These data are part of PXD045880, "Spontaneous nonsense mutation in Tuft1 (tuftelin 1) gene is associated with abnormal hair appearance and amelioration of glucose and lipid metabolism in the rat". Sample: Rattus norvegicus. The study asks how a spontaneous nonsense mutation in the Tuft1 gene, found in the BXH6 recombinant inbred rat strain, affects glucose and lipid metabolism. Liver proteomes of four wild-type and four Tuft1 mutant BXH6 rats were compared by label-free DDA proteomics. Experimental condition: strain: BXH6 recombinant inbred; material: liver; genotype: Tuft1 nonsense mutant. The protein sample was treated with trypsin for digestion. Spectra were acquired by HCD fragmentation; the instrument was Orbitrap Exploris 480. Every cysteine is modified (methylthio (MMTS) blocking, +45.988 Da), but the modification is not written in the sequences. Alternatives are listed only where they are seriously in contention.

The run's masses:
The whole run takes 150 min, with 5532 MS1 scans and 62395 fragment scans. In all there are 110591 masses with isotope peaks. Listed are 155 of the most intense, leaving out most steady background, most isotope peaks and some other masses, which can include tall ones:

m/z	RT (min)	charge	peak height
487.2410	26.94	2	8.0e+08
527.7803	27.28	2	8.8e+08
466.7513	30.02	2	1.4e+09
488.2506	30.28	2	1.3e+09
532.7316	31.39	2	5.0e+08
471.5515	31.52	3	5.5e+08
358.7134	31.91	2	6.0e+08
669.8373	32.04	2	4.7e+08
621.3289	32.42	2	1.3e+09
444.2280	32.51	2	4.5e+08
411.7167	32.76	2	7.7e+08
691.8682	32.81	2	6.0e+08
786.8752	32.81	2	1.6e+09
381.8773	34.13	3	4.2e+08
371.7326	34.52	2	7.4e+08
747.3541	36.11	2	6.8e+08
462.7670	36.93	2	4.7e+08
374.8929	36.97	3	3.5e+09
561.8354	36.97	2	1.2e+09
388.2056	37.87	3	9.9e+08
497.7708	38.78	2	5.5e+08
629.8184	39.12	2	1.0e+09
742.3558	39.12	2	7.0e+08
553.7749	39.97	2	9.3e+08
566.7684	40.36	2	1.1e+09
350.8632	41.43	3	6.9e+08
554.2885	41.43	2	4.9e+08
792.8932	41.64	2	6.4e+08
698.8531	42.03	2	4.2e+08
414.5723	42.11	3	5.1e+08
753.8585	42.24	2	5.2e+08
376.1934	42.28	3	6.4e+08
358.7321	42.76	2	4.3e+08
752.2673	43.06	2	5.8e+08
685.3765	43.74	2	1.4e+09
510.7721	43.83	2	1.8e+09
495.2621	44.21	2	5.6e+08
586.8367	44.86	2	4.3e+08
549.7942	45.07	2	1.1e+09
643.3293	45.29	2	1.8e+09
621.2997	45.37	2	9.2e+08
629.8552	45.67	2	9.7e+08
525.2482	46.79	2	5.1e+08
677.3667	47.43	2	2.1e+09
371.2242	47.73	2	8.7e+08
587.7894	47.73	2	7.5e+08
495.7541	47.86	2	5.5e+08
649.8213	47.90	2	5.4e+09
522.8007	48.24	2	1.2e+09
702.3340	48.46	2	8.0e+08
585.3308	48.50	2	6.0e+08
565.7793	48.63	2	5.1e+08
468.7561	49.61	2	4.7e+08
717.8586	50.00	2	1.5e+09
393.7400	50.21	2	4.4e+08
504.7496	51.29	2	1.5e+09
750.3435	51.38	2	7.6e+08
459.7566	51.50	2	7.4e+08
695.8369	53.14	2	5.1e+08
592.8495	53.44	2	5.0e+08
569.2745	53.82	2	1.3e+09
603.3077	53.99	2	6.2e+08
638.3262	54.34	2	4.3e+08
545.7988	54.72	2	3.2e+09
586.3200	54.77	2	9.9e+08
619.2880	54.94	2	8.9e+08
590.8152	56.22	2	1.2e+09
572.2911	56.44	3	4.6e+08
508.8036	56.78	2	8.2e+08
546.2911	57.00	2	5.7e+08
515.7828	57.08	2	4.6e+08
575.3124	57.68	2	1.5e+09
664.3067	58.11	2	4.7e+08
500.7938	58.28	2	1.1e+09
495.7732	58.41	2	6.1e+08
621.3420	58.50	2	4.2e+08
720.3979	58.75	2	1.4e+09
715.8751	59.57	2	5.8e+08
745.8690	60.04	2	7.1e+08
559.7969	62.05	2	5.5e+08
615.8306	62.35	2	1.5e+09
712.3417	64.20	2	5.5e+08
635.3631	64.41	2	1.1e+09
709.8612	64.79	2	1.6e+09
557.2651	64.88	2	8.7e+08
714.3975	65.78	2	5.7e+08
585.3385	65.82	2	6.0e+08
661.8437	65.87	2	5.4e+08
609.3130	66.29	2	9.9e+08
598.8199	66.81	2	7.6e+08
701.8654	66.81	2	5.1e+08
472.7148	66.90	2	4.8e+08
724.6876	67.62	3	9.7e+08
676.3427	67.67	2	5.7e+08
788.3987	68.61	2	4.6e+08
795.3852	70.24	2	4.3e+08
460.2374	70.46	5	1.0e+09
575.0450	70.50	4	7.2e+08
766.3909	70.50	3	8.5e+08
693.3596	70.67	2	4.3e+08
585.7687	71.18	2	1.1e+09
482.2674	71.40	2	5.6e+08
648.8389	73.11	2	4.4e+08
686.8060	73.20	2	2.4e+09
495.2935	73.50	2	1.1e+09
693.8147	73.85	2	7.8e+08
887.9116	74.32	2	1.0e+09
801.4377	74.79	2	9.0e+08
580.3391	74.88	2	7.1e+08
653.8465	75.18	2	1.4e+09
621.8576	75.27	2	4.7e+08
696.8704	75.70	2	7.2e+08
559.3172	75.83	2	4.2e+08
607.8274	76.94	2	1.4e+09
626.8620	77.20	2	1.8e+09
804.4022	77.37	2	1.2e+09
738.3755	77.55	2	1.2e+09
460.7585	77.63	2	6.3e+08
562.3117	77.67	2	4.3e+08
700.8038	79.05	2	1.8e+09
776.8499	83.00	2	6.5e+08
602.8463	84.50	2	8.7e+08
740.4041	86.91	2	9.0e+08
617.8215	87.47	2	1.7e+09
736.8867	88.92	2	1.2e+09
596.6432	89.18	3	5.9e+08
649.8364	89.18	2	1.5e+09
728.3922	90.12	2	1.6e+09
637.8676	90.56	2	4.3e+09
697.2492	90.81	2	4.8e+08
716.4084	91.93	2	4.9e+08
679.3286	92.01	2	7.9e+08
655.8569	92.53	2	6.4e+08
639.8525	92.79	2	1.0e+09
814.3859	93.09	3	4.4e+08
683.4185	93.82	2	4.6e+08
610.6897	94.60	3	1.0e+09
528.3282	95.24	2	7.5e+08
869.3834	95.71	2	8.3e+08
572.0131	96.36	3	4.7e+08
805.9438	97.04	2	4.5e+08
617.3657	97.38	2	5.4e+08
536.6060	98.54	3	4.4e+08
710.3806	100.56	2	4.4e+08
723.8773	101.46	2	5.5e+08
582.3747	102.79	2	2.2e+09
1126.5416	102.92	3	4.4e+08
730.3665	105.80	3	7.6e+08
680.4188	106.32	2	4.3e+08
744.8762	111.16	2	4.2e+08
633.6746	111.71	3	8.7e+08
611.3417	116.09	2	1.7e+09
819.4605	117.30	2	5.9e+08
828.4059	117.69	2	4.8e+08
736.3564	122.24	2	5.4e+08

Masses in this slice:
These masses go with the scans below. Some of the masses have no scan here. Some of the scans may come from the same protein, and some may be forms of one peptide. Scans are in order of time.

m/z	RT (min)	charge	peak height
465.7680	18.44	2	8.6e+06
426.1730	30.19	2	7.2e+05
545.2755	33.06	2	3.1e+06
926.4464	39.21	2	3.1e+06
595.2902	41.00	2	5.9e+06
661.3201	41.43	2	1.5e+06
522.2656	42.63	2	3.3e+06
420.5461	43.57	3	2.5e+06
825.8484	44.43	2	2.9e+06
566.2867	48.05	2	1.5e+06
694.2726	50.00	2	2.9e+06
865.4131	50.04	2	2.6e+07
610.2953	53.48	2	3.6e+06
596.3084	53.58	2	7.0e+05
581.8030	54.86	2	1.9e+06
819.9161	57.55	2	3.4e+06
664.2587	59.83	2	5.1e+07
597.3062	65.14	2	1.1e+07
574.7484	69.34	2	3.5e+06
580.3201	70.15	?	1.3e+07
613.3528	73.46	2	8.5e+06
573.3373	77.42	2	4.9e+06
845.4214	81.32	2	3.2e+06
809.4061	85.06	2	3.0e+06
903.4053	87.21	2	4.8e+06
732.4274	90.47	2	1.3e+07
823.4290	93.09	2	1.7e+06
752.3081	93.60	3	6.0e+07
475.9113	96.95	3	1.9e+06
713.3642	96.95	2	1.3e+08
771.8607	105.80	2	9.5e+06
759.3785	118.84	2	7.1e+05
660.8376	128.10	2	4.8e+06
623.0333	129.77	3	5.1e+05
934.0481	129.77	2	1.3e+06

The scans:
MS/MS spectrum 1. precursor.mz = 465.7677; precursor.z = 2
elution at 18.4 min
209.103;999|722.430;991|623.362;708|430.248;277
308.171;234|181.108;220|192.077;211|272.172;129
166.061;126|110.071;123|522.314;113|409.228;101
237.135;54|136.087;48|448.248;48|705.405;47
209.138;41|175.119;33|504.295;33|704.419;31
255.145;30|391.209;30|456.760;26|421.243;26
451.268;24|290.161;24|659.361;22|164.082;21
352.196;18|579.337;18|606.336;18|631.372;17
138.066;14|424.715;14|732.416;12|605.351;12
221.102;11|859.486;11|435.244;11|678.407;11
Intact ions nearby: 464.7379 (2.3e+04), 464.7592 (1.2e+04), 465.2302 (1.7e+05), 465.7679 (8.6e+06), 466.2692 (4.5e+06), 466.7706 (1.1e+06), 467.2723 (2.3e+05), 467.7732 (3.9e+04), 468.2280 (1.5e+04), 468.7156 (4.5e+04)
Candidate: AHVTLHPR [0.99]
Protein: MHC class I protein (RT1-CE7, Q861P9) (or a close relative)
Marked peaks: 175.119 is y1 | 272.172 is y2 | 409.228 is y3 | 623.362 is y5 | 722.430 is y6 | 859.486 is y7 | 430.248 is y7++ | 209.103 is b2 | 308.171 is b3 | 659.361 is b6 | 255.145 is y2-NH3 | 605.351 is y5-H2O | 606.336 is y5-NH3 | 704.419 is y6-H2O | 705.405 is y6-NH3 | 421.243 is y7-H2O++ | 290.161 is b3-H2O | 391.209 is b4-H2O | 504.295 is b5-H2O | 181.108 is a2 | 456.760 is precursor-H2O++ | 209.138 is int(HV-CO) | 237.135 is int(HV) | 352.196 is int(TLH) | 451.268 is int(HVTL) | 110.071 is imm H

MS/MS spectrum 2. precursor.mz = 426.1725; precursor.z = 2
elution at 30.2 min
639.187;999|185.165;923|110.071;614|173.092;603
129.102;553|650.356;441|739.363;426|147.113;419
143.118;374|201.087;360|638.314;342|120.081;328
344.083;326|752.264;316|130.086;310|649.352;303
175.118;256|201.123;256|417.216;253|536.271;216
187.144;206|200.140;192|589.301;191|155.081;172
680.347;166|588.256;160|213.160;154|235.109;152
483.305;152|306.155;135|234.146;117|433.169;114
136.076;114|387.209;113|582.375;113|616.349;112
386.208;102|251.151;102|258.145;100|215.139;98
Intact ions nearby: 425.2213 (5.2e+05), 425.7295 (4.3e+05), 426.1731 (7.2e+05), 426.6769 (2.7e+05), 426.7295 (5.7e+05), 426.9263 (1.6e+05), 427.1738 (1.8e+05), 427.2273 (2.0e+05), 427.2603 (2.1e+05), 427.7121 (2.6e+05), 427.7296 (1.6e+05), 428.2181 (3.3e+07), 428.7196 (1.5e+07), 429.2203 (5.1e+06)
Candidate: VICGHCK [0.95]
Protein: Type 1 phosphatidylinositol 4,5-bisphosphate 4-phosphatase (Pip4p1, Q5PPM8)
Marked peaks: 147.113 is y1 | 433.169 is y3 | 639.187 is y5 | 752.264 is y6 | 213.160 is b2 | 129.102 is y1-H2O | 130.086 is y1-NH3 | 185.165 is a2 | 344.083 is int(CGH) | 110.071 is imm H

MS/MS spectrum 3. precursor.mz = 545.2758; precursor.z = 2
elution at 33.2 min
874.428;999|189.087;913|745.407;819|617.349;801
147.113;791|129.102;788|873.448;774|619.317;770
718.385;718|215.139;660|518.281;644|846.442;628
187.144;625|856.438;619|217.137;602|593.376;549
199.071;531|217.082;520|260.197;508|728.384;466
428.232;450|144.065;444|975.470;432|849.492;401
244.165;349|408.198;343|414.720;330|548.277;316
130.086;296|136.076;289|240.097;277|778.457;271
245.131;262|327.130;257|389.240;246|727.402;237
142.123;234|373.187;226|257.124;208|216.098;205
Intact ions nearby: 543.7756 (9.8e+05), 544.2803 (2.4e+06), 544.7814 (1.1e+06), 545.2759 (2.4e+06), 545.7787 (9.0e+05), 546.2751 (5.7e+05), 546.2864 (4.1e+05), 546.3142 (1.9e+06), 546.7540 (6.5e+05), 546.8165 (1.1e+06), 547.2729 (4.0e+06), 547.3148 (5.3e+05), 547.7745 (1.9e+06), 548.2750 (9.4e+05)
Candidate: DTQQVEELK [0.99]
Protein: Cingulin (Cgn, A0ABK0LBY8)
Marked peaks: 147.113 is y1 | 260.197 is y2 | 389.240 is y3 | 518.281 is y4 | 617.349 is y5 | 745.407 is y6 | 217.082 is b2 | 129.102 is y1-H2O | 130.086 is y1-NH3 | 727.402 is y6-H2O | 728.384 is y6-NH3 | 856.438 is y7-NH3 | 428.232 is y7-H2O++ | 199.071 is b2-H2O | 327.130 is b3-H2O | 189.087 is a2 | 257.124 is int(QQ)

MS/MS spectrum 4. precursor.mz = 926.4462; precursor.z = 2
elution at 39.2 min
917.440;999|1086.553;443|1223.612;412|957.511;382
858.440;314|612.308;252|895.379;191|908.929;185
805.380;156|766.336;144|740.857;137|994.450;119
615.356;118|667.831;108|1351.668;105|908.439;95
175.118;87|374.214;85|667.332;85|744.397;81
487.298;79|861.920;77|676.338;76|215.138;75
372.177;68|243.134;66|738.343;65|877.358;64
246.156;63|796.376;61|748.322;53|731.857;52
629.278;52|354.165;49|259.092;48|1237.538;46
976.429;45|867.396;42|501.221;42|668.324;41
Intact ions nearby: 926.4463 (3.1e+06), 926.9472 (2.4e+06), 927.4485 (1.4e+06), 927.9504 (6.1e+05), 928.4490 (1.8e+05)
Candidate: ELEEQHEVNEQLQAR [0.99]
Protein: Cingulin (Cgn, A0ABK0LBY8)
Marked peaks: 175.118 is y1 | 246.156 is y2 | 374.214 is y3 | 487.298 is y4 | 615.356 is y5 | 744.397 is y6 | 858.440 is y7 | 957.511 is y8 | 1086.553 is y9 | 1223.612 is y10 | 612.308 is y10++ | 1351.668 is y11 | 676.338 is y11++ | 740.857 is y12++ | 805.380 is y13++ | 861.920 is y14++ | 243.134 is b2 | 372.177 is b3 | 501.221 is b4 | 629.278 is b5 | 766.336 is b6 | 895.379 is b7 | 994.450 is b8 | 1237.538 is b10 | 667.332 is y11-H2O++ | 667.831 is y11-NH3++ | 731.857 is y12-H2O++ | 796.376 is y13-H2O++ | 354.165 is b3-H2O | 748.322 is b6-H2O | 976.429 is b8-H2O | 215.138 is a2 | 738.343 is a6 | 917.440 is precursor-H2O++ | 259.092 is int(EE)

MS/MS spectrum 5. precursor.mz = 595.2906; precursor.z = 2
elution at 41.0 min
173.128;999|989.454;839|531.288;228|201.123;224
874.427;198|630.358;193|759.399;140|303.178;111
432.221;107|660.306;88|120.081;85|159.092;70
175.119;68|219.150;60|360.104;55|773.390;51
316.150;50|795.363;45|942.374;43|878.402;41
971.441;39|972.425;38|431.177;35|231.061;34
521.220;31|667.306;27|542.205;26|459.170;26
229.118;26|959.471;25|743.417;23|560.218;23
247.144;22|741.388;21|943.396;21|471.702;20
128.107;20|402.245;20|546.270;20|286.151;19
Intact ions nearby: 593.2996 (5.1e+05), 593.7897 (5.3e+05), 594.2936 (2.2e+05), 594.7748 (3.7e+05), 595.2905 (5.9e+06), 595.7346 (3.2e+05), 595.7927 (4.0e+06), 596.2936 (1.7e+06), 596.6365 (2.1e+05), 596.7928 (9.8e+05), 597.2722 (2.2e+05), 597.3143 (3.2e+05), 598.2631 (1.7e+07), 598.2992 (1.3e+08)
Candidate: SIDDEVVEQR [0.99]
Protein: 5'-AMP-activated protein kinase catalytic subunit alpha-2 (Prkaa2, Q09137)
Marked peaks: 175.119 is y1 | 303.178 is y2 | 432.221 is y3 | 531.288 is y4 | 630.358 is y5 | 759.399 is y6 | 874.427 is y7 | 989.454 is y8 | 201.123 is b2 | 316.150 is b3 | 431.177 is b4 | 560.218 is b5 | 286.151 is y2-NH3 | 741.388 is y6-H2O | 971.441 is y8-H2O | 972.425 is y8-NH3 | 542.205 is b5-H2O | 173.128 is a2 | 229.118 is int(ID) | 231.061 is int(DD) | 360.104 is int(DDE) | 459.170 is int(DDEV)

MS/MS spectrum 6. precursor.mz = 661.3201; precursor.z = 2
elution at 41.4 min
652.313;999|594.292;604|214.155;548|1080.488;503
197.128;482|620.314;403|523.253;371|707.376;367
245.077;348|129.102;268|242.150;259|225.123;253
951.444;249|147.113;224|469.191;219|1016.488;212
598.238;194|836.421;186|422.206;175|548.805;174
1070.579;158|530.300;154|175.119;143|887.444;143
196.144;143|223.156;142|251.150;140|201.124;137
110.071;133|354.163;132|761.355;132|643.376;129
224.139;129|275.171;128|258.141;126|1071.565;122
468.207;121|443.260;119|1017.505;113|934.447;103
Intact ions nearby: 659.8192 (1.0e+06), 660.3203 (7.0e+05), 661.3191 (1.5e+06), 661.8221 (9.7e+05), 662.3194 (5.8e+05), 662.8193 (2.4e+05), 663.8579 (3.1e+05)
Candidate: QLEDELATM(ox)QK [0.99]
Protein: Tropomyosin 3 (Tpm3, A0A140TAF0)
Marked peaks: 147.113 is y1 | 275.171 is y2 | 422.206 is y3 | 523.253 is y4 | 594.292 is y5 | 707.376 is y6 | 836.421 is y7 | 951.444 is y8 | 1080.488 is y9 | 242.150 is b2 | 129.102 is y1-H2O | 258.141 is y2-NH3 | 643.376 is y6-CH4SO | 887.444 is y8-CH4SO | 1016.488 is y9-CH4SO | 224.139 is b2-H2O | 225.123 is b2-NH3 | 354.163 is b3-NH3 | 468.207 is b4-H2O | 469.191 is b4-NH3 | 598.238 is b5-NH3 | 214.155 is a2 | 652.313 is precursor-H2O++ | 245.077 is int(ED)

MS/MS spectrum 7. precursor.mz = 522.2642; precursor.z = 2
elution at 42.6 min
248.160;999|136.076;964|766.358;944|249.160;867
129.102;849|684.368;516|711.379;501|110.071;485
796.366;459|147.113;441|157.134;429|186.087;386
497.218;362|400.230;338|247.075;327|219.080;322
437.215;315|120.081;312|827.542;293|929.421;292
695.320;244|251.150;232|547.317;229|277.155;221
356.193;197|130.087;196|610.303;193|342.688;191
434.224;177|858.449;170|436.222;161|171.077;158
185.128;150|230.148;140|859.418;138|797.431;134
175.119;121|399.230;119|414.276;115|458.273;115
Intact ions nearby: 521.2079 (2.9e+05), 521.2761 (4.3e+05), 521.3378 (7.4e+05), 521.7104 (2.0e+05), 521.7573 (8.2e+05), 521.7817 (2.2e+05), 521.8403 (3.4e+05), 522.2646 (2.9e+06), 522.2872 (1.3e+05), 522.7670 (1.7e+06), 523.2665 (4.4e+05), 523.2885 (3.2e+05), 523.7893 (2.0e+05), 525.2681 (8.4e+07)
Candidate: DMIHIADTK [0.99]
Protein: Eukaryotic translation initiation factor 3 subunit L (Eif3l, A0A8I5ZLD0)
Marked peaks: 147.113 is y1 | 248.160 is y2 | 434.224 is y4 | 684.368 is y6 | 342.688 is y6++ | 399.230 is y7++ | 247.075 is b2 | 497.218 is b4 | 610.303 is b5 | 796.366 is b7 | 129.102 is y1-H2O | 130.087 is y1-NH3 | 230.148 is y2-H2O | 219.080 is a2 | 437.215 is int(HIAD) | 110.071 is imm H

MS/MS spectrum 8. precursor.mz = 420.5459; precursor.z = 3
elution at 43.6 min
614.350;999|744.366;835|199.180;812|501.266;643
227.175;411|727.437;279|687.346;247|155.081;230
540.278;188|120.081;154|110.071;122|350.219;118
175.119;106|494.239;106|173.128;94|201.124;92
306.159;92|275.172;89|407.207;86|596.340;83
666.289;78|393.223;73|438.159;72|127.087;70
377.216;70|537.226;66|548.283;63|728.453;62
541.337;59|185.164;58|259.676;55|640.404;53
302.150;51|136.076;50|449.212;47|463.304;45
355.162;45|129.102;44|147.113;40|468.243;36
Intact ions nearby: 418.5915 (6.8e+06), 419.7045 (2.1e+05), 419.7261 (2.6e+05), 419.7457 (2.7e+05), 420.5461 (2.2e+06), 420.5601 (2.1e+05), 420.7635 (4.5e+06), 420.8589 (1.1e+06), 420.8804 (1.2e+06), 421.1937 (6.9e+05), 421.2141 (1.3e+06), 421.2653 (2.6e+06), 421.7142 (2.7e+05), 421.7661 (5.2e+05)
Candidate: LVHLMGDSTMR [0.90]
Protein: NXPE family member 4 (Nxpe4, Q5XI89)
Marked peaks: 175.119 is y1 | 306.159 is y2 | 407.207 is y3 | 494.239 is y4 | 666.289 is y6 | 350.219 is b3 | 463.304 is b4 | 185.164 is a2 | 110.071 is imm H

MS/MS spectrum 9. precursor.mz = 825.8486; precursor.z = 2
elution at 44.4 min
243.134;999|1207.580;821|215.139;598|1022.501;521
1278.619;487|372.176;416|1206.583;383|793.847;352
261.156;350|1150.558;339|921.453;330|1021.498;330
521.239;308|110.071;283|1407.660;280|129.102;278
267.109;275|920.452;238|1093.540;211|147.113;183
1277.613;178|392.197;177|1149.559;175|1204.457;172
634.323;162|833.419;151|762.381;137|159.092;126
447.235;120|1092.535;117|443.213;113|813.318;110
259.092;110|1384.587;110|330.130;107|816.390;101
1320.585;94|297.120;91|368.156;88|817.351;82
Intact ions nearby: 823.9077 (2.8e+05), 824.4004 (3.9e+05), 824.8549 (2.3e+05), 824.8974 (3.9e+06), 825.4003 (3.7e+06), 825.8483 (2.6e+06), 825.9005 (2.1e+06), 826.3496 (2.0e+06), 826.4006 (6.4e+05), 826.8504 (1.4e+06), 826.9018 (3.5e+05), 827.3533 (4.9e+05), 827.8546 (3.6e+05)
Candidate: HEEM(ox)AQAFEDWNK [0.90]
Protein: 6-phosphogluconate dehydrogenase, decarboxylating (Pgd, P85968)
Marked peaks: 147.113 is y1 | 261.156 is y2 | 447.235 is y3 | 1384.587 is y11 | 267.109 is b2 | 813.318 is b7 | 1204.457 is b10 | 129.102 is y1-H2O | 1320.585 is y11-CH4SO | 368.156 is a3 | 793.847 is precursor-CH4SO++ | 110.071 is imm H | 159.092 is imm W
Probably co-isolated: LEEAGGATSAQIEMNK, 2+, precursor 824.90. Ions: 243.134 is b2 | 372.176 is b3 | 392.197 is y3 | 443.213 is b4 | 521.239 is y4 | 634.323 is y5 | 762.381 is y6 | 833.419 is y7 | 920.452 is y8 | 1021.498 is y9 | 1092.535 is y10 | 1149.559 is y11 | 1206.583 is y12 | 1277.613 is y13

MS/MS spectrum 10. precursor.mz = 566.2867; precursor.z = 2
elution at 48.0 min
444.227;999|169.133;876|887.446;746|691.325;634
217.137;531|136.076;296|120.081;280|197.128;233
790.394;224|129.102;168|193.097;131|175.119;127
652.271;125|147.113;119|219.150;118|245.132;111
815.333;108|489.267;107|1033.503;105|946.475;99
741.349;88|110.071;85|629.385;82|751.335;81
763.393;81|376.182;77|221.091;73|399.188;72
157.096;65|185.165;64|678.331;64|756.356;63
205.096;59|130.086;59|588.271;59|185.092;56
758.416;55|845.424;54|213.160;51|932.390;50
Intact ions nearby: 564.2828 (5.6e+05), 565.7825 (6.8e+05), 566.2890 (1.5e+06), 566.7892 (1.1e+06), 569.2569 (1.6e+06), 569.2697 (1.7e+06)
Candidate: LMPVSDINDK [0.90]
Protein: Amidophosphoribosyltransferase (Ppat, P35433)
Marked peaks: 147.113 is y1 | 376.182 is y3 | 489.267 is y4 | 691.325 is y6 | 790.394 is y7 | 887.446 is y8 | 444.227 is y8++ | 245.132 is b2 | 129.102 is y1-H2O | 130.086 is y1-NH3 | 217.137 is a2 | 169.133 is int(PV-CO) | 197.128 is int(PV) | 399.188 is int(PVSD)

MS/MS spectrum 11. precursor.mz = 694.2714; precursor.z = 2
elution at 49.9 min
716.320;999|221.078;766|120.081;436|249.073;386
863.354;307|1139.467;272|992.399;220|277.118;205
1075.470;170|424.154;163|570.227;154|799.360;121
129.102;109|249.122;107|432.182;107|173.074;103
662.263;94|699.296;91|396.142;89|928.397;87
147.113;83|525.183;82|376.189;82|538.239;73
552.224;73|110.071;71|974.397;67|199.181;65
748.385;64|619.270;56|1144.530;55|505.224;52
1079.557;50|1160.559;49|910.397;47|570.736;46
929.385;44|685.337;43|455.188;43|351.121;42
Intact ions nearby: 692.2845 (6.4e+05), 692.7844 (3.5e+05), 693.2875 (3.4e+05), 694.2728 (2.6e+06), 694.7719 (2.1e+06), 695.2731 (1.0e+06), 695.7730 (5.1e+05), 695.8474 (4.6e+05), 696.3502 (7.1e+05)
Candidate: CVFEM(ox)PNENDK [0.99]
Protein: Vesicle-associated membrane protein-associated protein A (Vapa, Q9Z270)
Marked peaks: 147.113 is y1 | 505.224 is y4 | 619.270 is y5 | 716.320 is y6 | 863.354 is y7 | 432.182 is y7++ | 992.399 is y8 | 1139.467 is y9 | 249.073 is b2 | 396.142 is b3 | 525.183 is b4 | 129.102 is y1-H2O | 699.296 is y6-NH3 | 799.360 is y7-CH4SO | 928.397 is y8-CH4SO | 974.397 is y8-H2O | 1075.470 is y9-CH4SO | 221.078 is a2 | 249.122 is int(FE-CO) | 277.118 is int(FE) | 376.189 is int(VFE) | 424.154 is int(FEM(ox)) | 455.188 is int(PNEN) | 120.081 is imm F

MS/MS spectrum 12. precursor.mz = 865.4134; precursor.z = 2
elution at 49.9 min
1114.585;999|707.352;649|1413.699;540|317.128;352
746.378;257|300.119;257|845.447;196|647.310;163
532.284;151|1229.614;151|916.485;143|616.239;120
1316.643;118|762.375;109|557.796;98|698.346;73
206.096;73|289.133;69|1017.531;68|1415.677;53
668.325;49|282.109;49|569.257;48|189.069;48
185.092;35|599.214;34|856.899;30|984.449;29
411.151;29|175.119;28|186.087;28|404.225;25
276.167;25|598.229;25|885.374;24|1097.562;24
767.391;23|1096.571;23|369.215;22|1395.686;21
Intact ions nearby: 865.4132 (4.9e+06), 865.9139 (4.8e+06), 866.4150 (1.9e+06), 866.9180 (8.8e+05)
Candidate: MGQPSDPTAVVDQQTR [0.99]
Protein: Choline dehydrogenase, mitochondrial (Chdh, Q6UPE0)
Marked peaks: 175.119 is y1 | 276.167 is y2 | 404.225 is y3 | 532.284 is y4 | 647.310 is y5 | 746.378 is y6 | 845.447 is y7 | 916.485 is y8 | 1017.531 is y9 | 1114.585 is y10 | 557.796 is y10++ | 1229.614 is y11 | 1316.643 is y12 | 1413.699 is y13 | 707.352 is y13++ | 189.069 is b2 | 317.128 is b3 | 616.239 is b6 | 885.374 is b9 | 984.449 is b10 | 1096.571 is y10-H2O | 1097.562 is y10-NH3 | 1395.686 is y13-H2O | 698.346 is y13-H2O++ | 762.375 is y14-H2O++ | 598.229 is b6-H2O | 599.214 is b6-NH3 | 289.133 is a3 | 856.899 is precursor-NH3++ | 185.092 is int(PS) | 186.087 is int(GQ) | 282.109 is int(PSD-H2O) | 300.119 is int(PSD) | 369.215 is int(PTAV) | 569.257 is int(PSDPTA)

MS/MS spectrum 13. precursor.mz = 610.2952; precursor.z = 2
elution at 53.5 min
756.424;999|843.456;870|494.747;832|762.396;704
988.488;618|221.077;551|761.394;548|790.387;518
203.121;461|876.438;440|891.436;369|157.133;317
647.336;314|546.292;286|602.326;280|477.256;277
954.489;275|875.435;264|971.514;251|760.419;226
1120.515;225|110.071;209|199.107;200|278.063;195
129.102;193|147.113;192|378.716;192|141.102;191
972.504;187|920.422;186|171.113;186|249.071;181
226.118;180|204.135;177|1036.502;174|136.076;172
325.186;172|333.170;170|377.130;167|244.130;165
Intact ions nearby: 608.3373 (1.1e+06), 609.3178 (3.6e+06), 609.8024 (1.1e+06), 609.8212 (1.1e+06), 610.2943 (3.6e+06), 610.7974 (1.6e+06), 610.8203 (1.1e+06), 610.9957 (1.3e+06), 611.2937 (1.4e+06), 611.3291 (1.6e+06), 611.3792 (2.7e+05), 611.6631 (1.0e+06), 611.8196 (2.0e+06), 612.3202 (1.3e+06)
Candidate: VCQSPINVEGK [0.99]
Protein: Type 1 phosphatidylinositol 4,5-bisphosphate 4-phosphatase (Pip4p1, Q5PPM8)
Marked peaks: 147.113 is y1 | 204.135 is y2 | 546.292 is y5 | 756.424 is y7 | 378.716 is y7++ | 843.456 is y8 | 971.514 is y9 | 1120.515 is y10 | 249.071 is b2 | 377.130 is b3 | 129.102 is y1-H2O | 954.489 is y9-NH3 | 477.256 is y9-H2O++ | 221.077 is a2 | 325.186 is int(PIN)
Probably co-isolated: MVPTGMGAGLER, 2+, precursor 609.80. Ions: 602.326 is y6 | 790.387 is y8 | 891.436 is y9 | 988.488 is y10

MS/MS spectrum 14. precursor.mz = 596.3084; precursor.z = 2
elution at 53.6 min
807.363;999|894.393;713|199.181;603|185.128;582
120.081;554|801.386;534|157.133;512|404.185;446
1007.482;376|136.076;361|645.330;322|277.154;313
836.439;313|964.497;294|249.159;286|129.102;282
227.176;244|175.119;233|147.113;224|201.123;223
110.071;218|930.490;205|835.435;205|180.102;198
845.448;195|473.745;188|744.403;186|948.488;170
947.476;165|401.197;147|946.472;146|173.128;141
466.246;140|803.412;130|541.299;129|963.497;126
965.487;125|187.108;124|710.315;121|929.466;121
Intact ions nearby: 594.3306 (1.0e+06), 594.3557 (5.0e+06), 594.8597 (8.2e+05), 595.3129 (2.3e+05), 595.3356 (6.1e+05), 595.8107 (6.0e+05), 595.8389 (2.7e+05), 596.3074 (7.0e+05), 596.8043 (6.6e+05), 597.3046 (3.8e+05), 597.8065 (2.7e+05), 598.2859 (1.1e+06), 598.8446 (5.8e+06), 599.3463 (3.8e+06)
Candidate: ALLSPEDYQR [0.99]
Protein: RanBP-type and C3HC4-type zinc finger-containing protein 1 (Rbck1, Q62921)
Marked peaks: 175.119 is y1 | 466.246 is y3 | 710.315 is y5 | 807.363 is y6 | 404.185 is y6++ | 894.393 is y7 | 1007.482 is y8 | 185.128 is b2 | 157.133 is a2 | 136.076 is imm Y

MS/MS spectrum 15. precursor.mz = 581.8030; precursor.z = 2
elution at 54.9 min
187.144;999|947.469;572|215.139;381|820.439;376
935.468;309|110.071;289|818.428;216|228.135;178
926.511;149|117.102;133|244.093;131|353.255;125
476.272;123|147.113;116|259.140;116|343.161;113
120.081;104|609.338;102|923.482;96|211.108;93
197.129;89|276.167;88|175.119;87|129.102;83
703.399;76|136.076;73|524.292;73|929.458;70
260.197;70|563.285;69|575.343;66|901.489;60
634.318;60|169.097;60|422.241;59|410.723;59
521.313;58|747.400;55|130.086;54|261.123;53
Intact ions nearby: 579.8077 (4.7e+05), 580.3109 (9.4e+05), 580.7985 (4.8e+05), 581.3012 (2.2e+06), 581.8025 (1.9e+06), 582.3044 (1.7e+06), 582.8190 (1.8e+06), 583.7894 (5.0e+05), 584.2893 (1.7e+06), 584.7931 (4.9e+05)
Candidate: VQDPAMVQFK [0.90]
Protein: Cingulin (Cgn, A0ABK0LBY8)
Marked peaks: 147.113 is y1 | 422.241 is y3 | 521.313 is y4 | 820.439 is y7 | 410.723 is y7++ | 935.468 is y8 | 228.135 is b2 | 343.161 is b3 | 129.102 is y1-H2O | 130.086 is y1-NH3 | 211.108 is b2-NH3 | 120.081 is imm F

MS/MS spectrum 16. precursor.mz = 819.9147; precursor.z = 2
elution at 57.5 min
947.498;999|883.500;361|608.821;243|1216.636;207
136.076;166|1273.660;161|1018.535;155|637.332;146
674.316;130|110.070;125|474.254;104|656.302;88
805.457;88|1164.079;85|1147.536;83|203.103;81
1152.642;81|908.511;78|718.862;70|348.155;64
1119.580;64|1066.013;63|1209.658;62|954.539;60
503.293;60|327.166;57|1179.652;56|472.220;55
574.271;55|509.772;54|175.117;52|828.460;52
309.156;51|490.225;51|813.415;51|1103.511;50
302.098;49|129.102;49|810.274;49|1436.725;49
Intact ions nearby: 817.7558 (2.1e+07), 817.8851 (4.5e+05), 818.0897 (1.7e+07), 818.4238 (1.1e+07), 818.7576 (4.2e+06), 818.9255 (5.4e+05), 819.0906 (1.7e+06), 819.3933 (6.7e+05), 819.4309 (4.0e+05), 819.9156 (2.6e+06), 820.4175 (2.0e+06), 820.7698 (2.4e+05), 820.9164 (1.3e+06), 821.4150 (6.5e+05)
Candidate: TTYGPTAPSM(ox)ISAAVR [0.99]
Protein: Aldo-keto reductase family 7 member A3 (Akr7a3, P38918)
Marked peaks: 175.117 is y1 | 503.293 is y5 | 947.498 is y9 | 474.254 is y9++ | 1018.535 is y10 | 509.772 is y10++ | 1119.580 is y11 | 1216.636 is y12 | 608.821 is y12++ | 1273.660 is y13 | 637.332 is y13++ | 1436.725 is y14 | 718.862 is y14++ | 203.103 is b2 | 883.500 is y9-CH4SO | 954.539 is y10-CH4SO | 1152.642 is y12-CH4SO | 1209.658 is y13-CH4SO | 348.155 is b3-H2O | 674.316 is b7-H2O | 327.166 is int(GPTA) | 136.076 is imm Y

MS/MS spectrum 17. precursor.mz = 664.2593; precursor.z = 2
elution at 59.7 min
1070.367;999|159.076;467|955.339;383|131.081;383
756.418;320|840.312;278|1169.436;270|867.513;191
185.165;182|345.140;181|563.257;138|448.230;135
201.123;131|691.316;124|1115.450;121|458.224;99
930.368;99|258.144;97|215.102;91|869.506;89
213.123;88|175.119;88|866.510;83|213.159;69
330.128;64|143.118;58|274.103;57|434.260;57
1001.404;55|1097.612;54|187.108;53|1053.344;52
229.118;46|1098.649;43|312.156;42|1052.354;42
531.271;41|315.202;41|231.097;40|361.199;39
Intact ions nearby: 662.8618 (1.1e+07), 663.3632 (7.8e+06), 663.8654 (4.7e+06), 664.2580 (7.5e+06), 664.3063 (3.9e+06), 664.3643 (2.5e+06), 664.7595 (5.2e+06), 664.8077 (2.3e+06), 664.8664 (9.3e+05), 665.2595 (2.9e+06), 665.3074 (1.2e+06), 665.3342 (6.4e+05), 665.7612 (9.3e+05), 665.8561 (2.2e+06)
Candidate: SAVDDCQDSWR [0.99]
Protein: 6-phosphogluconate dehydrogenase, decarboxylating (Pgd, P85968)
Marked peaks: 175.119 is y1 | 361.199 is y2 | 448.230 is y3 | 563.257 is y4 | 691.316 is y5 | 840.312 is y6 | 955.339 is y7 | 1070.367 is y8 | 1169.436 is y9 | 159.076 is b2 | 258.144 is b3 | 1052.354 is y8-H2O | 1053.344 is y8-NH3 | 131.081 is a2 | 187.108 is int(VD-CO) | 215.102 is int(VD) | 330.128 is int(VDD)

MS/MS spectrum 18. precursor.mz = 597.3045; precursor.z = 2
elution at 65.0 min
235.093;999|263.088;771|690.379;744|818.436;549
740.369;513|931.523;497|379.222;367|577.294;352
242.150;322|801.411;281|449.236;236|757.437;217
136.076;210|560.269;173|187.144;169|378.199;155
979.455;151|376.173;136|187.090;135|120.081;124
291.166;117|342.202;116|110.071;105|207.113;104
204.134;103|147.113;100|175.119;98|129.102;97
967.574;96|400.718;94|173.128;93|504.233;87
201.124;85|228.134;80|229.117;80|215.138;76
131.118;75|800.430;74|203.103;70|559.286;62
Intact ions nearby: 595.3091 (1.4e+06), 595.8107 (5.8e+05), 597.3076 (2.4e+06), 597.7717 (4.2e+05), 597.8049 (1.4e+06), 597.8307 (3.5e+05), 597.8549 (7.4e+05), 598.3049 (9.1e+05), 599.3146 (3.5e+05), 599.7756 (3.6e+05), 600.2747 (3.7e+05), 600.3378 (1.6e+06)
Candidate: CLLQIQASSGK [0.99]
Protein: Mitochondrial carnitine/acylcarnitine carrier protein (Slc25a20, P97521)
Marked peaks: 147.113 is y1 | 204.134 is y2 | 291.166 is y3 | 378.199 is y4 | 449.236 is y5 | 577.294 is y6 | 690.379 is y7 | 818.436 is y8 | 931.523 is y9 | 263.088 is b2 | 376.173 is b3 | 504.233 is b4 | 129.102 is y1-H2O | 559.286 is y6-H2O | 560.269 is y6-NH3 | 800.430 is y8-H2O | 801.411 is y8-NH3 | 400.718 is y8-H2O++ | 235.093 is a2 | 242.150 is int(LQ)

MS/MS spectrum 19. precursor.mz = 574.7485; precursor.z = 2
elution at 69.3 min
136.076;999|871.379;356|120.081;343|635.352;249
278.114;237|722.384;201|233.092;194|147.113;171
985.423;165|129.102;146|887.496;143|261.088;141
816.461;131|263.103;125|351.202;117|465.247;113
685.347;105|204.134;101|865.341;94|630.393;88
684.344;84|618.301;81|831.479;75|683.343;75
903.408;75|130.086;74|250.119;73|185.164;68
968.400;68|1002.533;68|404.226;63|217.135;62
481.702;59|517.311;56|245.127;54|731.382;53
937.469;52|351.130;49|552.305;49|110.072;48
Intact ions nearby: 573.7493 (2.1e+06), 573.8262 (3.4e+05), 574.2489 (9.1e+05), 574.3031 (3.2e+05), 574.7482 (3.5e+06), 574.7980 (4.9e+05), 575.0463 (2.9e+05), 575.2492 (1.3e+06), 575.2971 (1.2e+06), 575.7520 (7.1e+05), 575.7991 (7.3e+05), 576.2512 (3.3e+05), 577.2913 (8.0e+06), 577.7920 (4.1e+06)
Candidate: YNCSGLNFGK [0.99]
Protein: Thioredoxin-related transmembrane protein 2 (Tmx2, Q5XIK2)
Marked peaks: 147.113 is y1 | 204.134 is y2 | 351.202 is y3 | 465.247 is y4 | 635.352 is y6 | 722.384 is y7 | 871.379 is y8 | 985.423 is y9 | 278.114 is b2 | 129.102 is y1-H2O | 130.086 is y1-NH3 | 968.400 is y9-NH3 | 261.088 is b2-NH3 | 250.119 is a2 | 120.081 is imm F | 136.076 is imm Y

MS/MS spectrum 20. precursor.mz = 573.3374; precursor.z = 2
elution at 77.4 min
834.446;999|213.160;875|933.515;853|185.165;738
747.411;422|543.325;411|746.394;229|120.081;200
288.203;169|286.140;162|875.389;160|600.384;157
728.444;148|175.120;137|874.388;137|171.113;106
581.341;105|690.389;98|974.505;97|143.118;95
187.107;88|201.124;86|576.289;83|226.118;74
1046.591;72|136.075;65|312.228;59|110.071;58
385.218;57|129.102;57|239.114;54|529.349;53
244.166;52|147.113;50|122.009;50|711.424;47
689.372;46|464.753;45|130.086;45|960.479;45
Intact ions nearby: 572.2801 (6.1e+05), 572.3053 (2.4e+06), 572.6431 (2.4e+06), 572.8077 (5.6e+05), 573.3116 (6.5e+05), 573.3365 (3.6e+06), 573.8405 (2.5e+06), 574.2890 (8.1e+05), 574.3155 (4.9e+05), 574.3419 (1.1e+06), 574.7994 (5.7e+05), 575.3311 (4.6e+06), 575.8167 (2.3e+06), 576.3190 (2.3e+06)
Candidate: VLVSGFPTGLR [0.99]
Protein: Interferon-induced protein 35 (Ifi35, F7FJL7)
Marked peaks: 175.120 is y1 | 288.203 is y2 | 543.325 is y5 | 690.389 is y6 | 747.411 is y7 | 834.446 is y8 | 933.515 is y9 | 1046.591 is y10 | 213.160 is b2 | 312.228 is b3 | 185.165 is a2 | 143.118 is int(GL-CO) | 171.113 is int(GL) | 187.107 is int(VS) | 120.081 is imm F

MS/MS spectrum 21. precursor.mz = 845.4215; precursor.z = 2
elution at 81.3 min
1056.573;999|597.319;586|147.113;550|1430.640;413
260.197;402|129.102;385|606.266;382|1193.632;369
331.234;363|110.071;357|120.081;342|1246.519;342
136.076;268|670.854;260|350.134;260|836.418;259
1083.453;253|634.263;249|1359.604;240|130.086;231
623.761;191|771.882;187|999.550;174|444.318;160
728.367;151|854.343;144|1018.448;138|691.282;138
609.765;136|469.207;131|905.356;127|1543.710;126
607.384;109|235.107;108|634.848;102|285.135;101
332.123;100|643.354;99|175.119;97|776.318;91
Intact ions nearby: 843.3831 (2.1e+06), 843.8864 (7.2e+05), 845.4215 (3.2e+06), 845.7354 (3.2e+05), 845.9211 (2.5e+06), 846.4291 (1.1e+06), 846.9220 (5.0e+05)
Candidate: FSDFHGYTQYLALK [0.99]
Protein: NXPE family member 4 (Nxpe4, Q5XI89)
Marked peaks: 147.113 is y1 | 260.197 is y2 | 331.234 is y3 | 444.318 is y4 | 607.384 is y5 | 999.550 is y8 | 1056.573 is y9 | 1193.632 is y10 | 597.319 is y10++ | 670.854 is y11++ | 728.367 is y12++ | 771.882 is y13++ | 235.107 is b2 | 350.134 is b3 | 634.263 is b5 | 691.282 is b6 | 854.343 is b7 | 1083.453 is b9 | 1246.519 is b10 | 623.761 is b10++ | 1359.604 is b11 | 1430.640 is b12 | 1543.710 is b13 | 129.102 is y1-H2O | 130.086 is y1-NH3 | 332.123 is b3-H2O | 606.266 is a5 | 836.418 is precursor-H2O++ | 285.135 is int(FH) | 110.071 is imm H | 120.081 is imm F | 136.076 is imm Y

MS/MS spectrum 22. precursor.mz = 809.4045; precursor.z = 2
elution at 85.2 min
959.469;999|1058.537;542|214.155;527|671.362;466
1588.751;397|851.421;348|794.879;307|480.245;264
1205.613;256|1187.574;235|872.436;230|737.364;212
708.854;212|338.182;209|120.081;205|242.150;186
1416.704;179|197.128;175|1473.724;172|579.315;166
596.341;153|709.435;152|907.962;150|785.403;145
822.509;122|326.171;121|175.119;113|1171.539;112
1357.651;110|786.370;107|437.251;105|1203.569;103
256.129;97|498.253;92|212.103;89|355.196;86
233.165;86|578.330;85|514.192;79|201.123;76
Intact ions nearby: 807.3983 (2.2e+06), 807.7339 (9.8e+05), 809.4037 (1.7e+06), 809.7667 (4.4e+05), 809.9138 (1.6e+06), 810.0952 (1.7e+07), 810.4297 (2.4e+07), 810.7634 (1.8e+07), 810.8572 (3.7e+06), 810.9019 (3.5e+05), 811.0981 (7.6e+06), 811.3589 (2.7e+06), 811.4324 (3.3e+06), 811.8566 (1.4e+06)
Candidate: FISVGYVDDTQFAR [0.90]
Protein: a variant or close relative of MHC class I protein (RT1-CE7, Q861P9)
Marked peaks: 175.119 is y1 | 737.364 is y6 | 1171.539 is y10 | 1357.651 is y12 | 233.165 is a2 | 120.081 is imm F

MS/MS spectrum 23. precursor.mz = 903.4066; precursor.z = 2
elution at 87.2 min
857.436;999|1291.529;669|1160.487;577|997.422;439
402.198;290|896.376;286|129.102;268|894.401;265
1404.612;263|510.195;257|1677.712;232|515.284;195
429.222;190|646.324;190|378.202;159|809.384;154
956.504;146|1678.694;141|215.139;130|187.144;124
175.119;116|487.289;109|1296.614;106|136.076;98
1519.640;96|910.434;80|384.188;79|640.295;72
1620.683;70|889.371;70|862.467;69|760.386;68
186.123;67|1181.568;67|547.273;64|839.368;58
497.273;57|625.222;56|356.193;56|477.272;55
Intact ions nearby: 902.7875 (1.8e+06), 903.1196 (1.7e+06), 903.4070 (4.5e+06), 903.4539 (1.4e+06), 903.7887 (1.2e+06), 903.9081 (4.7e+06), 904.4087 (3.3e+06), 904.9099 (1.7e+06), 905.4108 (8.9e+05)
Candidate: KGTDIMYTGTLDCWR [0.99]
Protein: ADP/ATP translocase 2 (Slc25a5, Q09073)
Marked peaks: 175.119 is y1 | 510.195 is y3 | 625.222 is y4 | 896.376 is y7 | 997.422 is y8 | 1160.487 is y9 | 1291.529 is y10 | 1404.612 is y11 | 1519.640 is y12 | 1620.683 is y13 | 1677.712 is y14 | 186.123 is b2 | 402.198 is b4 | 515.284 is b5 | 646.324 is b6 | 809.384 is b7 | 910.434 is b8 | 1296.614 is b12 | 384.188 is b4-H2O | 497.273 is b5-H2O | 640.295 is b12-NH3++ | 487.289 is a5 | 894.401 is precursor-H2O++ | 187.144 is int(TL-CO) | 215.139 is int(TL) | 136.076 is imm Y

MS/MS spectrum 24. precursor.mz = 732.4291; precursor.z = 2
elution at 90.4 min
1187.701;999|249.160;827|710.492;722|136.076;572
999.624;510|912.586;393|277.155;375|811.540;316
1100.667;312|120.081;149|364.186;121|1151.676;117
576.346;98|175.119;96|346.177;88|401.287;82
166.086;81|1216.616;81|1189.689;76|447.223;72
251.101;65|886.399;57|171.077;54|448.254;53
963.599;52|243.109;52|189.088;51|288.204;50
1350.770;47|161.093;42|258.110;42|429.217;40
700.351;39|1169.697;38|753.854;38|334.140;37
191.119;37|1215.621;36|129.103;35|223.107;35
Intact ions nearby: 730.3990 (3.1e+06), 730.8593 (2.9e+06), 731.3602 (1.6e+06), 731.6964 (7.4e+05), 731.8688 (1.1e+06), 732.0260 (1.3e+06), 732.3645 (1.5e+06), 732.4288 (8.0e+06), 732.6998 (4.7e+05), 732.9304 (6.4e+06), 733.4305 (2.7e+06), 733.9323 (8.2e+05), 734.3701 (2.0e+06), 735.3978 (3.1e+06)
Candidate: LYSTSTTPLVLLR [0.99]
Protein: Ubiquinone biosynthesis monooxygenase COQ6, mitochondrial (Coq6, Q68FU7)
Marked peaks: 175.119 is y1 | 288.204 is y2 | 401.287 is y3 | 710.492 is y6 | 811.540 is y7 | 912.586 is y8 | 999.624 is y9 | 1100.667 is y10 | 1187.701 is y11 | 1350.770 is y12 | 277.155 is b2 | 364.186 is b3 | 1169.697 is y11-H2O | 346.177 is b3-H2O | 447.223 is b4-H2O | 249.160 is a2 | 161.093 is int(ST-CO) | 171.077 is int(ST-H2O) | 189.088 is int(ST) | 223.107 is int(YS-CO) | 251.101 is int(YS) | 136.076 is imm Y

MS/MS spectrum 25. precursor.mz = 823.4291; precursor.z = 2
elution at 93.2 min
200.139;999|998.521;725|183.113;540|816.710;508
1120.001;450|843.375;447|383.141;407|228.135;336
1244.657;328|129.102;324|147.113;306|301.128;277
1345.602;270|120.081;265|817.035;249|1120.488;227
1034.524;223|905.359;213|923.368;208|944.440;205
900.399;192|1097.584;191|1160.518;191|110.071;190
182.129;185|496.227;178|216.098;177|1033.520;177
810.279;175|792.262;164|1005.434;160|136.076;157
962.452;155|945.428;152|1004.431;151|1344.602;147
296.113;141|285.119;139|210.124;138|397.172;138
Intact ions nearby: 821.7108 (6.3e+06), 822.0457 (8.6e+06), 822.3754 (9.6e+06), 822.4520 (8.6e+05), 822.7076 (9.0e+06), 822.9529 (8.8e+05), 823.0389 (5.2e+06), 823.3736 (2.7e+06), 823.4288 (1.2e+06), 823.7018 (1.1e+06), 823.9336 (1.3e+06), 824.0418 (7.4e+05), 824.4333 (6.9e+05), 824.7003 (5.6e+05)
Candidate: GSASVFVPYVTEVYK [0.90]
Protein: Ubiquitin-like modifier activating enzyme 7 (Uba7, A0A8I6G652)
Marked peaks: 147.113 is y1 | 998.521 is y8 | 1097.584 is y9 | 1244.657 is y10 | 216.098 is b3 | 129.102 is y1-H2O | 285.119 is b4-H2O | 120.081 is imm F | 136.076 is imm Y

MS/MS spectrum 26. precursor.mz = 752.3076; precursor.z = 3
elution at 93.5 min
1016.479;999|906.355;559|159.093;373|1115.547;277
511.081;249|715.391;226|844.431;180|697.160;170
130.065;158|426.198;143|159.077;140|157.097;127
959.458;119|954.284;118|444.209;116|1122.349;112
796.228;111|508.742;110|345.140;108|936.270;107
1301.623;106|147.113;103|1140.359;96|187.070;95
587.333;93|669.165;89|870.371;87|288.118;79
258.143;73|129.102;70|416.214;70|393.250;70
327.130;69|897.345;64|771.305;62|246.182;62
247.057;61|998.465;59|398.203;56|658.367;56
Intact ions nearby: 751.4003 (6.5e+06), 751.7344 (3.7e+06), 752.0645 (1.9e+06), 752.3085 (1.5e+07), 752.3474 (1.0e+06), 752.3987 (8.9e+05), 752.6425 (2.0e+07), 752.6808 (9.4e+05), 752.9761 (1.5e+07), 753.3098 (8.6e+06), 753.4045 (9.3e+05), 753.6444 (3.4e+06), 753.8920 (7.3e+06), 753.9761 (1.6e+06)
Candidate: VGTGEPCCDWVGDEGAGHFVK [0.99]
Protein: 6-phosphogluconate dehydrogenase, decarboxylating (Pgd, P85968)
Marked peaks: 147.113 is y1 | 246.182 is y2 | 393.250 is y3 | 587.333 is y5 | 658.367 is y6 | 715.391 is y7 | 844.431 is y8 | 959.458 is y9 | 1016.479 is y10 | 508.742 is y10++ | 1115.547 is y11 | 1301.623 is y12 | 906.355 is y16++ | 157.097 is b2 | 258.143 is b3 | 444.209 is b5 | 954.284 is b9 | 1140.359 is b10 | 998.465 is y10-H2O | 897.345 is y16-H2O++ | 426.198 is b5-H2O | 936.270 is b9-H2O | 1122.349 is b10-H2O | 129.102 is a2 | 416.214 is a5 | 159.077 is int(GT) | 187.070 is int(GE) | 247.057 is int(PC) | 288.118 is int(TGE) | 345.140 is int(GTGE) | 511.081 is int(PCCD) | 697.160 is int(PCCDW) | 796.228 is int(PCCDWV) | 159.093 is imm W

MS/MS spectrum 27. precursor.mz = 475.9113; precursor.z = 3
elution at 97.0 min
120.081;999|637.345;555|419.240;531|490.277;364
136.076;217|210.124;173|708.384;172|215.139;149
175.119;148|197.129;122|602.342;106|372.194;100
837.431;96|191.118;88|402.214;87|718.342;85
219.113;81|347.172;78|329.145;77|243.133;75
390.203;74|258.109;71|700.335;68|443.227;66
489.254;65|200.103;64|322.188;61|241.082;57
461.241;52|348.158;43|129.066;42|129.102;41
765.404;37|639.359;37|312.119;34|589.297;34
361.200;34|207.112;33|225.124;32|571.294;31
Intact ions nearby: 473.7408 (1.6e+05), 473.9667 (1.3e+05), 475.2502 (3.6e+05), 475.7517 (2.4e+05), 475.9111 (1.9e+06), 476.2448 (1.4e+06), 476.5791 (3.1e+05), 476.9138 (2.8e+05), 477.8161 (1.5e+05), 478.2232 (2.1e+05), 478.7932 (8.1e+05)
Candidate: EIFAQEAFAPFR [0.99]
Protein: Choline dehydrogenase, mitochondrial (Chdh, Q6UPE0)
Marked peaks: 175.119 is y1 | 322.188 is y2 | 419.240 is y3 | 210.124 is y3++ | 490.277 is y4 | 637.345 is y5 | 708.384 is y6 | 837.431 is y7 | 243.133 is b2 | 390.203 is b3 | 461.241 is b4 | 589.297 is b5 | 718.342 is b6 | 402.214 is y3-NH3 | 225.124 is b2-H2O | 372.194 is b3-H2O | 443.227 is b4-H2O | 571.294 is b5-H2O | 700.335 is b6-H2O | 215.139 is a2 | 191.118 is int(FA-CO) | 200.103 is int(AQ) | 219.113 is int(FA) | 258.109 is int(QE) | 329.145 is int(AQE) | 347.172 is int(FAQ) | 348.158 is int(EAF) | 120.081 is imm F

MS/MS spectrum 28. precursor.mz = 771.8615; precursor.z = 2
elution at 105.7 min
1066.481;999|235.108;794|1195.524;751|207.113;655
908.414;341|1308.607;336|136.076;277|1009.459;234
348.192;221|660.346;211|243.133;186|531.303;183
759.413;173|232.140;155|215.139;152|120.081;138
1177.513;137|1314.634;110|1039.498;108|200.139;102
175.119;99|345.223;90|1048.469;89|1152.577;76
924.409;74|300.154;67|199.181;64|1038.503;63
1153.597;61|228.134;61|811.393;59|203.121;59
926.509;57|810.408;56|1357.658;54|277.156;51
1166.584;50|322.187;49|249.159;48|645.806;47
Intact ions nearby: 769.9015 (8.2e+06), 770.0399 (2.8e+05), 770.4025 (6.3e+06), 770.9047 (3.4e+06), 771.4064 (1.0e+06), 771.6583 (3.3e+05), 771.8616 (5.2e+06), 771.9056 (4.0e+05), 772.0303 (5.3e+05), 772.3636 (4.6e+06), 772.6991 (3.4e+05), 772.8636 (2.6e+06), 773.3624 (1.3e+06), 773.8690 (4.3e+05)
Candidate: AYLEGTCVEWLGR [0.99]
Protein: a variant or close relative of MHC class I protein (RT1-CE7, Q861P9)
Marked peaks: 175.119 is y1 | 232.140 is y2 | 345.223 is y3 | 531.303 is y4 | 660.346 is y5 | 759.413 is y6 | 908.414 is y7 | 1009.459 is y8 | 1066.481 is y9 | 1195.524 is y10 | 1308.607 is y11 | 235.108 is b2 | 348.192 is b3 | 1048.469 is y9-H2O | 1177.513 is y10-H2O | 645.806 is y11-H2O++ | 207.113 is a2 | 215.139 is int(LE-CO) | 243.133 is int(LE) | 249.159 is int(YL-CO) | 277.156 is int(YL) | 300.154 is int(LEG) | 136.076 is imm Y

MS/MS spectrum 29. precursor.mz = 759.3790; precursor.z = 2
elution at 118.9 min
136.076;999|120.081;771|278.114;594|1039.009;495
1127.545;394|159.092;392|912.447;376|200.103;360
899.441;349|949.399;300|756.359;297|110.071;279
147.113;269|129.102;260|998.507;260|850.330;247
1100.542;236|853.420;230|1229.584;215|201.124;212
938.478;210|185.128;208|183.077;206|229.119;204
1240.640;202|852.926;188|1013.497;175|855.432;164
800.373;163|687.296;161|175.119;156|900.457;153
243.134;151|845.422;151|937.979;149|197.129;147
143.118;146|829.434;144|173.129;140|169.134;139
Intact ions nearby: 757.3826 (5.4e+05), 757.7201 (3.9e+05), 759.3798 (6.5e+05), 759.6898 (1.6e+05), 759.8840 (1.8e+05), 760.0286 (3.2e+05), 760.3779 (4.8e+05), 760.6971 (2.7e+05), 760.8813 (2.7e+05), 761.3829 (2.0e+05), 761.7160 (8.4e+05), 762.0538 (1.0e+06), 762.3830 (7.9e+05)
Candidate: YNIEVVCEYIVK [0.99]
Protein: Eukaryotic translation initiation factor 2 subunit 3, X-linked (Eif2s3, P81795) (or a close relative)
Marked peaks: 147.113 is y1 | 800.373 is y6 | 899.441 is y7 | 998.507 is y8 | 1127.545 is y9 | 1240.640 is y10 | 278.114 is b2 | 129.102 is y1-H2O | 136.076 is imm Y

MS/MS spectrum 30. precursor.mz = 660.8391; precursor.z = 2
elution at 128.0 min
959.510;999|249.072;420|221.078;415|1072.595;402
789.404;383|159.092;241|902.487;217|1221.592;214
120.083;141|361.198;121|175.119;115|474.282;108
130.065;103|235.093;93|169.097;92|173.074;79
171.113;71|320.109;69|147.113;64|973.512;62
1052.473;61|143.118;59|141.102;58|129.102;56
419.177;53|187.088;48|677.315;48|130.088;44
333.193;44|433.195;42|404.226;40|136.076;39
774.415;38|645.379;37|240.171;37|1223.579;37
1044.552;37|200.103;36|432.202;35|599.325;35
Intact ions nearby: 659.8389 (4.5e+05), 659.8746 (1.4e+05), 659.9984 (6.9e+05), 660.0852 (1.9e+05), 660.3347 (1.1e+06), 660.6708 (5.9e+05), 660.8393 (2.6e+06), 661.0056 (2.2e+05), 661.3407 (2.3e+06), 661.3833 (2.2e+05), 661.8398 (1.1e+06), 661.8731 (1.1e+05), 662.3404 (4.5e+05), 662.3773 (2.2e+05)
Candidate: VCIGLEWLWR [0.99]
Protein: Choline dehydrogenase, mitochondrial (Chdh, Q6UPE0)
Marked peaks: 175.119 is y1 | 361.198 is y2 | 474.282 is y3 | 789.404 is y5 | 902.487 is y6 | 959.510 is y7 | 1072.595 is y8 | 1221.592 is y9 | 249.072 is b2 | 419.177 is b4 | 221.078 is a2 | 143.118 is int(IG-CO) | 171.113 is int(IG) | 320.109 is int(CIG) | 433.195 is int(CIGL) | 159.092 is imm W
Probably co-isolated: TM(ox)LDSLWAAAQELQAWK, 3+, precursor 660.00. Ions: 147.113 is y1 | 333.193 is y2 | 404.226 is y3 | 677.315 is b6 | 774.415 is y6 | 973.512 is y8 | 1044.552 is y9

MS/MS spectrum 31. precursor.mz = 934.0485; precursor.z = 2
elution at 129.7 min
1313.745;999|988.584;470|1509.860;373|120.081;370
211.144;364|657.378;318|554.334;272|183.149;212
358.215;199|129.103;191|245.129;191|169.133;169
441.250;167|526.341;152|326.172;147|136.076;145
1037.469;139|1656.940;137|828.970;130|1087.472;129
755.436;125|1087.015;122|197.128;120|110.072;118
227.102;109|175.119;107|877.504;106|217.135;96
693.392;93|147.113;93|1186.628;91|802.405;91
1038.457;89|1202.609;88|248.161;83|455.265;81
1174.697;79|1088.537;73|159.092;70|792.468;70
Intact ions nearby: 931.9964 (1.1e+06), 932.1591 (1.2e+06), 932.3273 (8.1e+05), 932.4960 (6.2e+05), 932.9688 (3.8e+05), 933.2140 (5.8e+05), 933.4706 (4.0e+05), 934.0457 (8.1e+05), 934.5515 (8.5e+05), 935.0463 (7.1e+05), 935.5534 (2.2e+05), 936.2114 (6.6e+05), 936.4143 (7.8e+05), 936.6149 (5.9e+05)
Candidate: IPFPVPEVPVVFQGLTK [0.99]
Protein: Interferon-induced protein 35 (Ifi35, F7FJL7)
Marked peaks: 147.113 is y1 | 248.161 is y2 | 693.392 is y6 | 792.468 is y7 | 988.584 is y9 | 1313.745 is y12 | 657.378 is y12++ | 1509.860 is y14 | 755.436 is y14++ | 1656.940 is y15 | 828.970 is y15++ | 877.504 is y16++ | 211.144 is b2 | 358.215 is b3 | 455.265 is b4 | 554.334 is b5 | 1174.697 is b11 | 129.103 is y1-H2O | 183.149 is a2 | 526.341 is a5 | 169.133 is int(PV-CO) | 197.128 is int(PV) | 217.135 is int(PF-CO) | 227.102 is int(PE) | 245.129 is int(PF) | 326.172 is int(VPE) | 441.250 is int(PFPV) | 120.081 is imm F

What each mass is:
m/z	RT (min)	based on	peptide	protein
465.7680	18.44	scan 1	AHVTLHPR	RT1-CE7 (or a close relative)
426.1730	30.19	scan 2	VICGHCK	Pip4p1
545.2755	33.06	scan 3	DTQQVEELK	Cgn
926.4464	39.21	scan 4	ELEEQHEVNEQLQAR	Cgn
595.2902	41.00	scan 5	SIDDEVVEQR	Prkaa2
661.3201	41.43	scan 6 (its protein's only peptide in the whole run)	QLEDELATM(ox)QK	Tpm3 (rests on one peptide)
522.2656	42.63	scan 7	DMIHIADTK	Eif3l
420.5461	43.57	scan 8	LVHLMGDSTMR	Nxpe4
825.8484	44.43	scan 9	HEEM(ox)AQAFEDWNK	Pgd
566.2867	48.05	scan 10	LMPVSDINDK	Ppat
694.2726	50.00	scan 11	CVFEM(ox)PNENDK	Vapa
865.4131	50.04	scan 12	MGQPSDPTAVVDQQTR	Chdh
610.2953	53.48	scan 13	VCQSPINVEGK	Pip4p1
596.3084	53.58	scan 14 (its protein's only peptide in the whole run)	ALLSPEDYQR	Rbck1 (rests on one peptide)
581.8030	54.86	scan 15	VQDPAMVQFK	Cgn
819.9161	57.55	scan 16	TTYGPTAPSM(ox)ISAAVR	Akr7a3
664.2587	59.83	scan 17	SAVDDCQDSWR	Pgd
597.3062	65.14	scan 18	CLLQIQASSGK	Slc25a20
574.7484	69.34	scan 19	YNCSGLNFGK	Tmx2
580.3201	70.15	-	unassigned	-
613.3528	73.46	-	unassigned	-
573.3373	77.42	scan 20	VLVSGFPTGLR	Ifi35
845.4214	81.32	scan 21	FSDFHGYTQYLALK	Nxpe4
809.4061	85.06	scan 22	FISVGYVDDTQFAR	a variant or close relative of RT1-CE7
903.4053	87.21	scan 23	KGTDIMYTGTLDCWR	Slc25a5
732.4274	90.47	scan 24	LYSTSTTPLVLLR	Coq6
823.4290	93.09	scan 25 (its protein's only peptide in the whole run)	GSASVFVPYVTEVYK	Uba7 (rests on one peptide)
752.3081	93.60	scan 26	VGTGEPCCDWVGDEGAGHFVK	Pgd
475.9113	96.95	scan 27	EIFAQEAFAPFR	Chdh
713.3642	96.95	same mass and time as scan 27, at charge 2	EIFAQEAFAPFR	Chdh
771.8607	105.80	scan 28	AYLEGTCVEWLGR	a variant or close relative of RT1-CE7
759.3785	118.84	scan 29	YNIEVVCEYIVK	Eif2s3 (or a close relative)
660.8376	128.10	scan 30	VCIGLEWLWR	Chdh
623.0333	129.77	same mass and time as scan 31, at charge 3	IPFPVPEVPVVFQGLTK	Ifi35
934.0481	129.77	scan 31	IPFPVPEVPVVFQGLTK	Ifi35

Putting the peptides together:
- Scans 1, 22 and 28: 3 peptides of MHC class I protein (RT1-CE7, Q861P9) or of its close relatives.
- Scans 2 and 13: 2 peptides of Type 1 phosphatidylinositol 4,5-bisphosphate 4-phosphatase (Pip4p1, Q5PPM8). These scans cover residues 93-103 and 179-185 of its 284 residues.
- Scans 3, 4 and 15: 3 peptides of Cingulin (Cgn, A0ABK0LBY8). These scans cover residues 278-287, 633-641 and 1144-1158 of its 1213 residues.
- Scans 8 and 21: 2 peptides of NXPE family member 4 (Nxpe4, Q5XI89). These scans cover residues 343-353 and 485-498 of its 542 residues.
- Scans 9, 17 and 26: 3 peptides of 6-phosphogluconate dehydrogenase, decarboxylating (Pgd, P85968). These scans cover residues 164-184, 213-225 and 397-407 of its 483 residues.
- Scans 12, 27 and 30: 3 peptides of Choline dehydrogenase, mitochondrial (Chdh, Q6UPE0). These scans cover residues 367-376, 476-487 and 523-538 of its 599 residues.
- Scans 20 and 31: 2 peptides of Interferon-induced protein 35 (Ifi35, F7FJL7). These scans cover residues 41-57 and 135-145 of its 286 residues.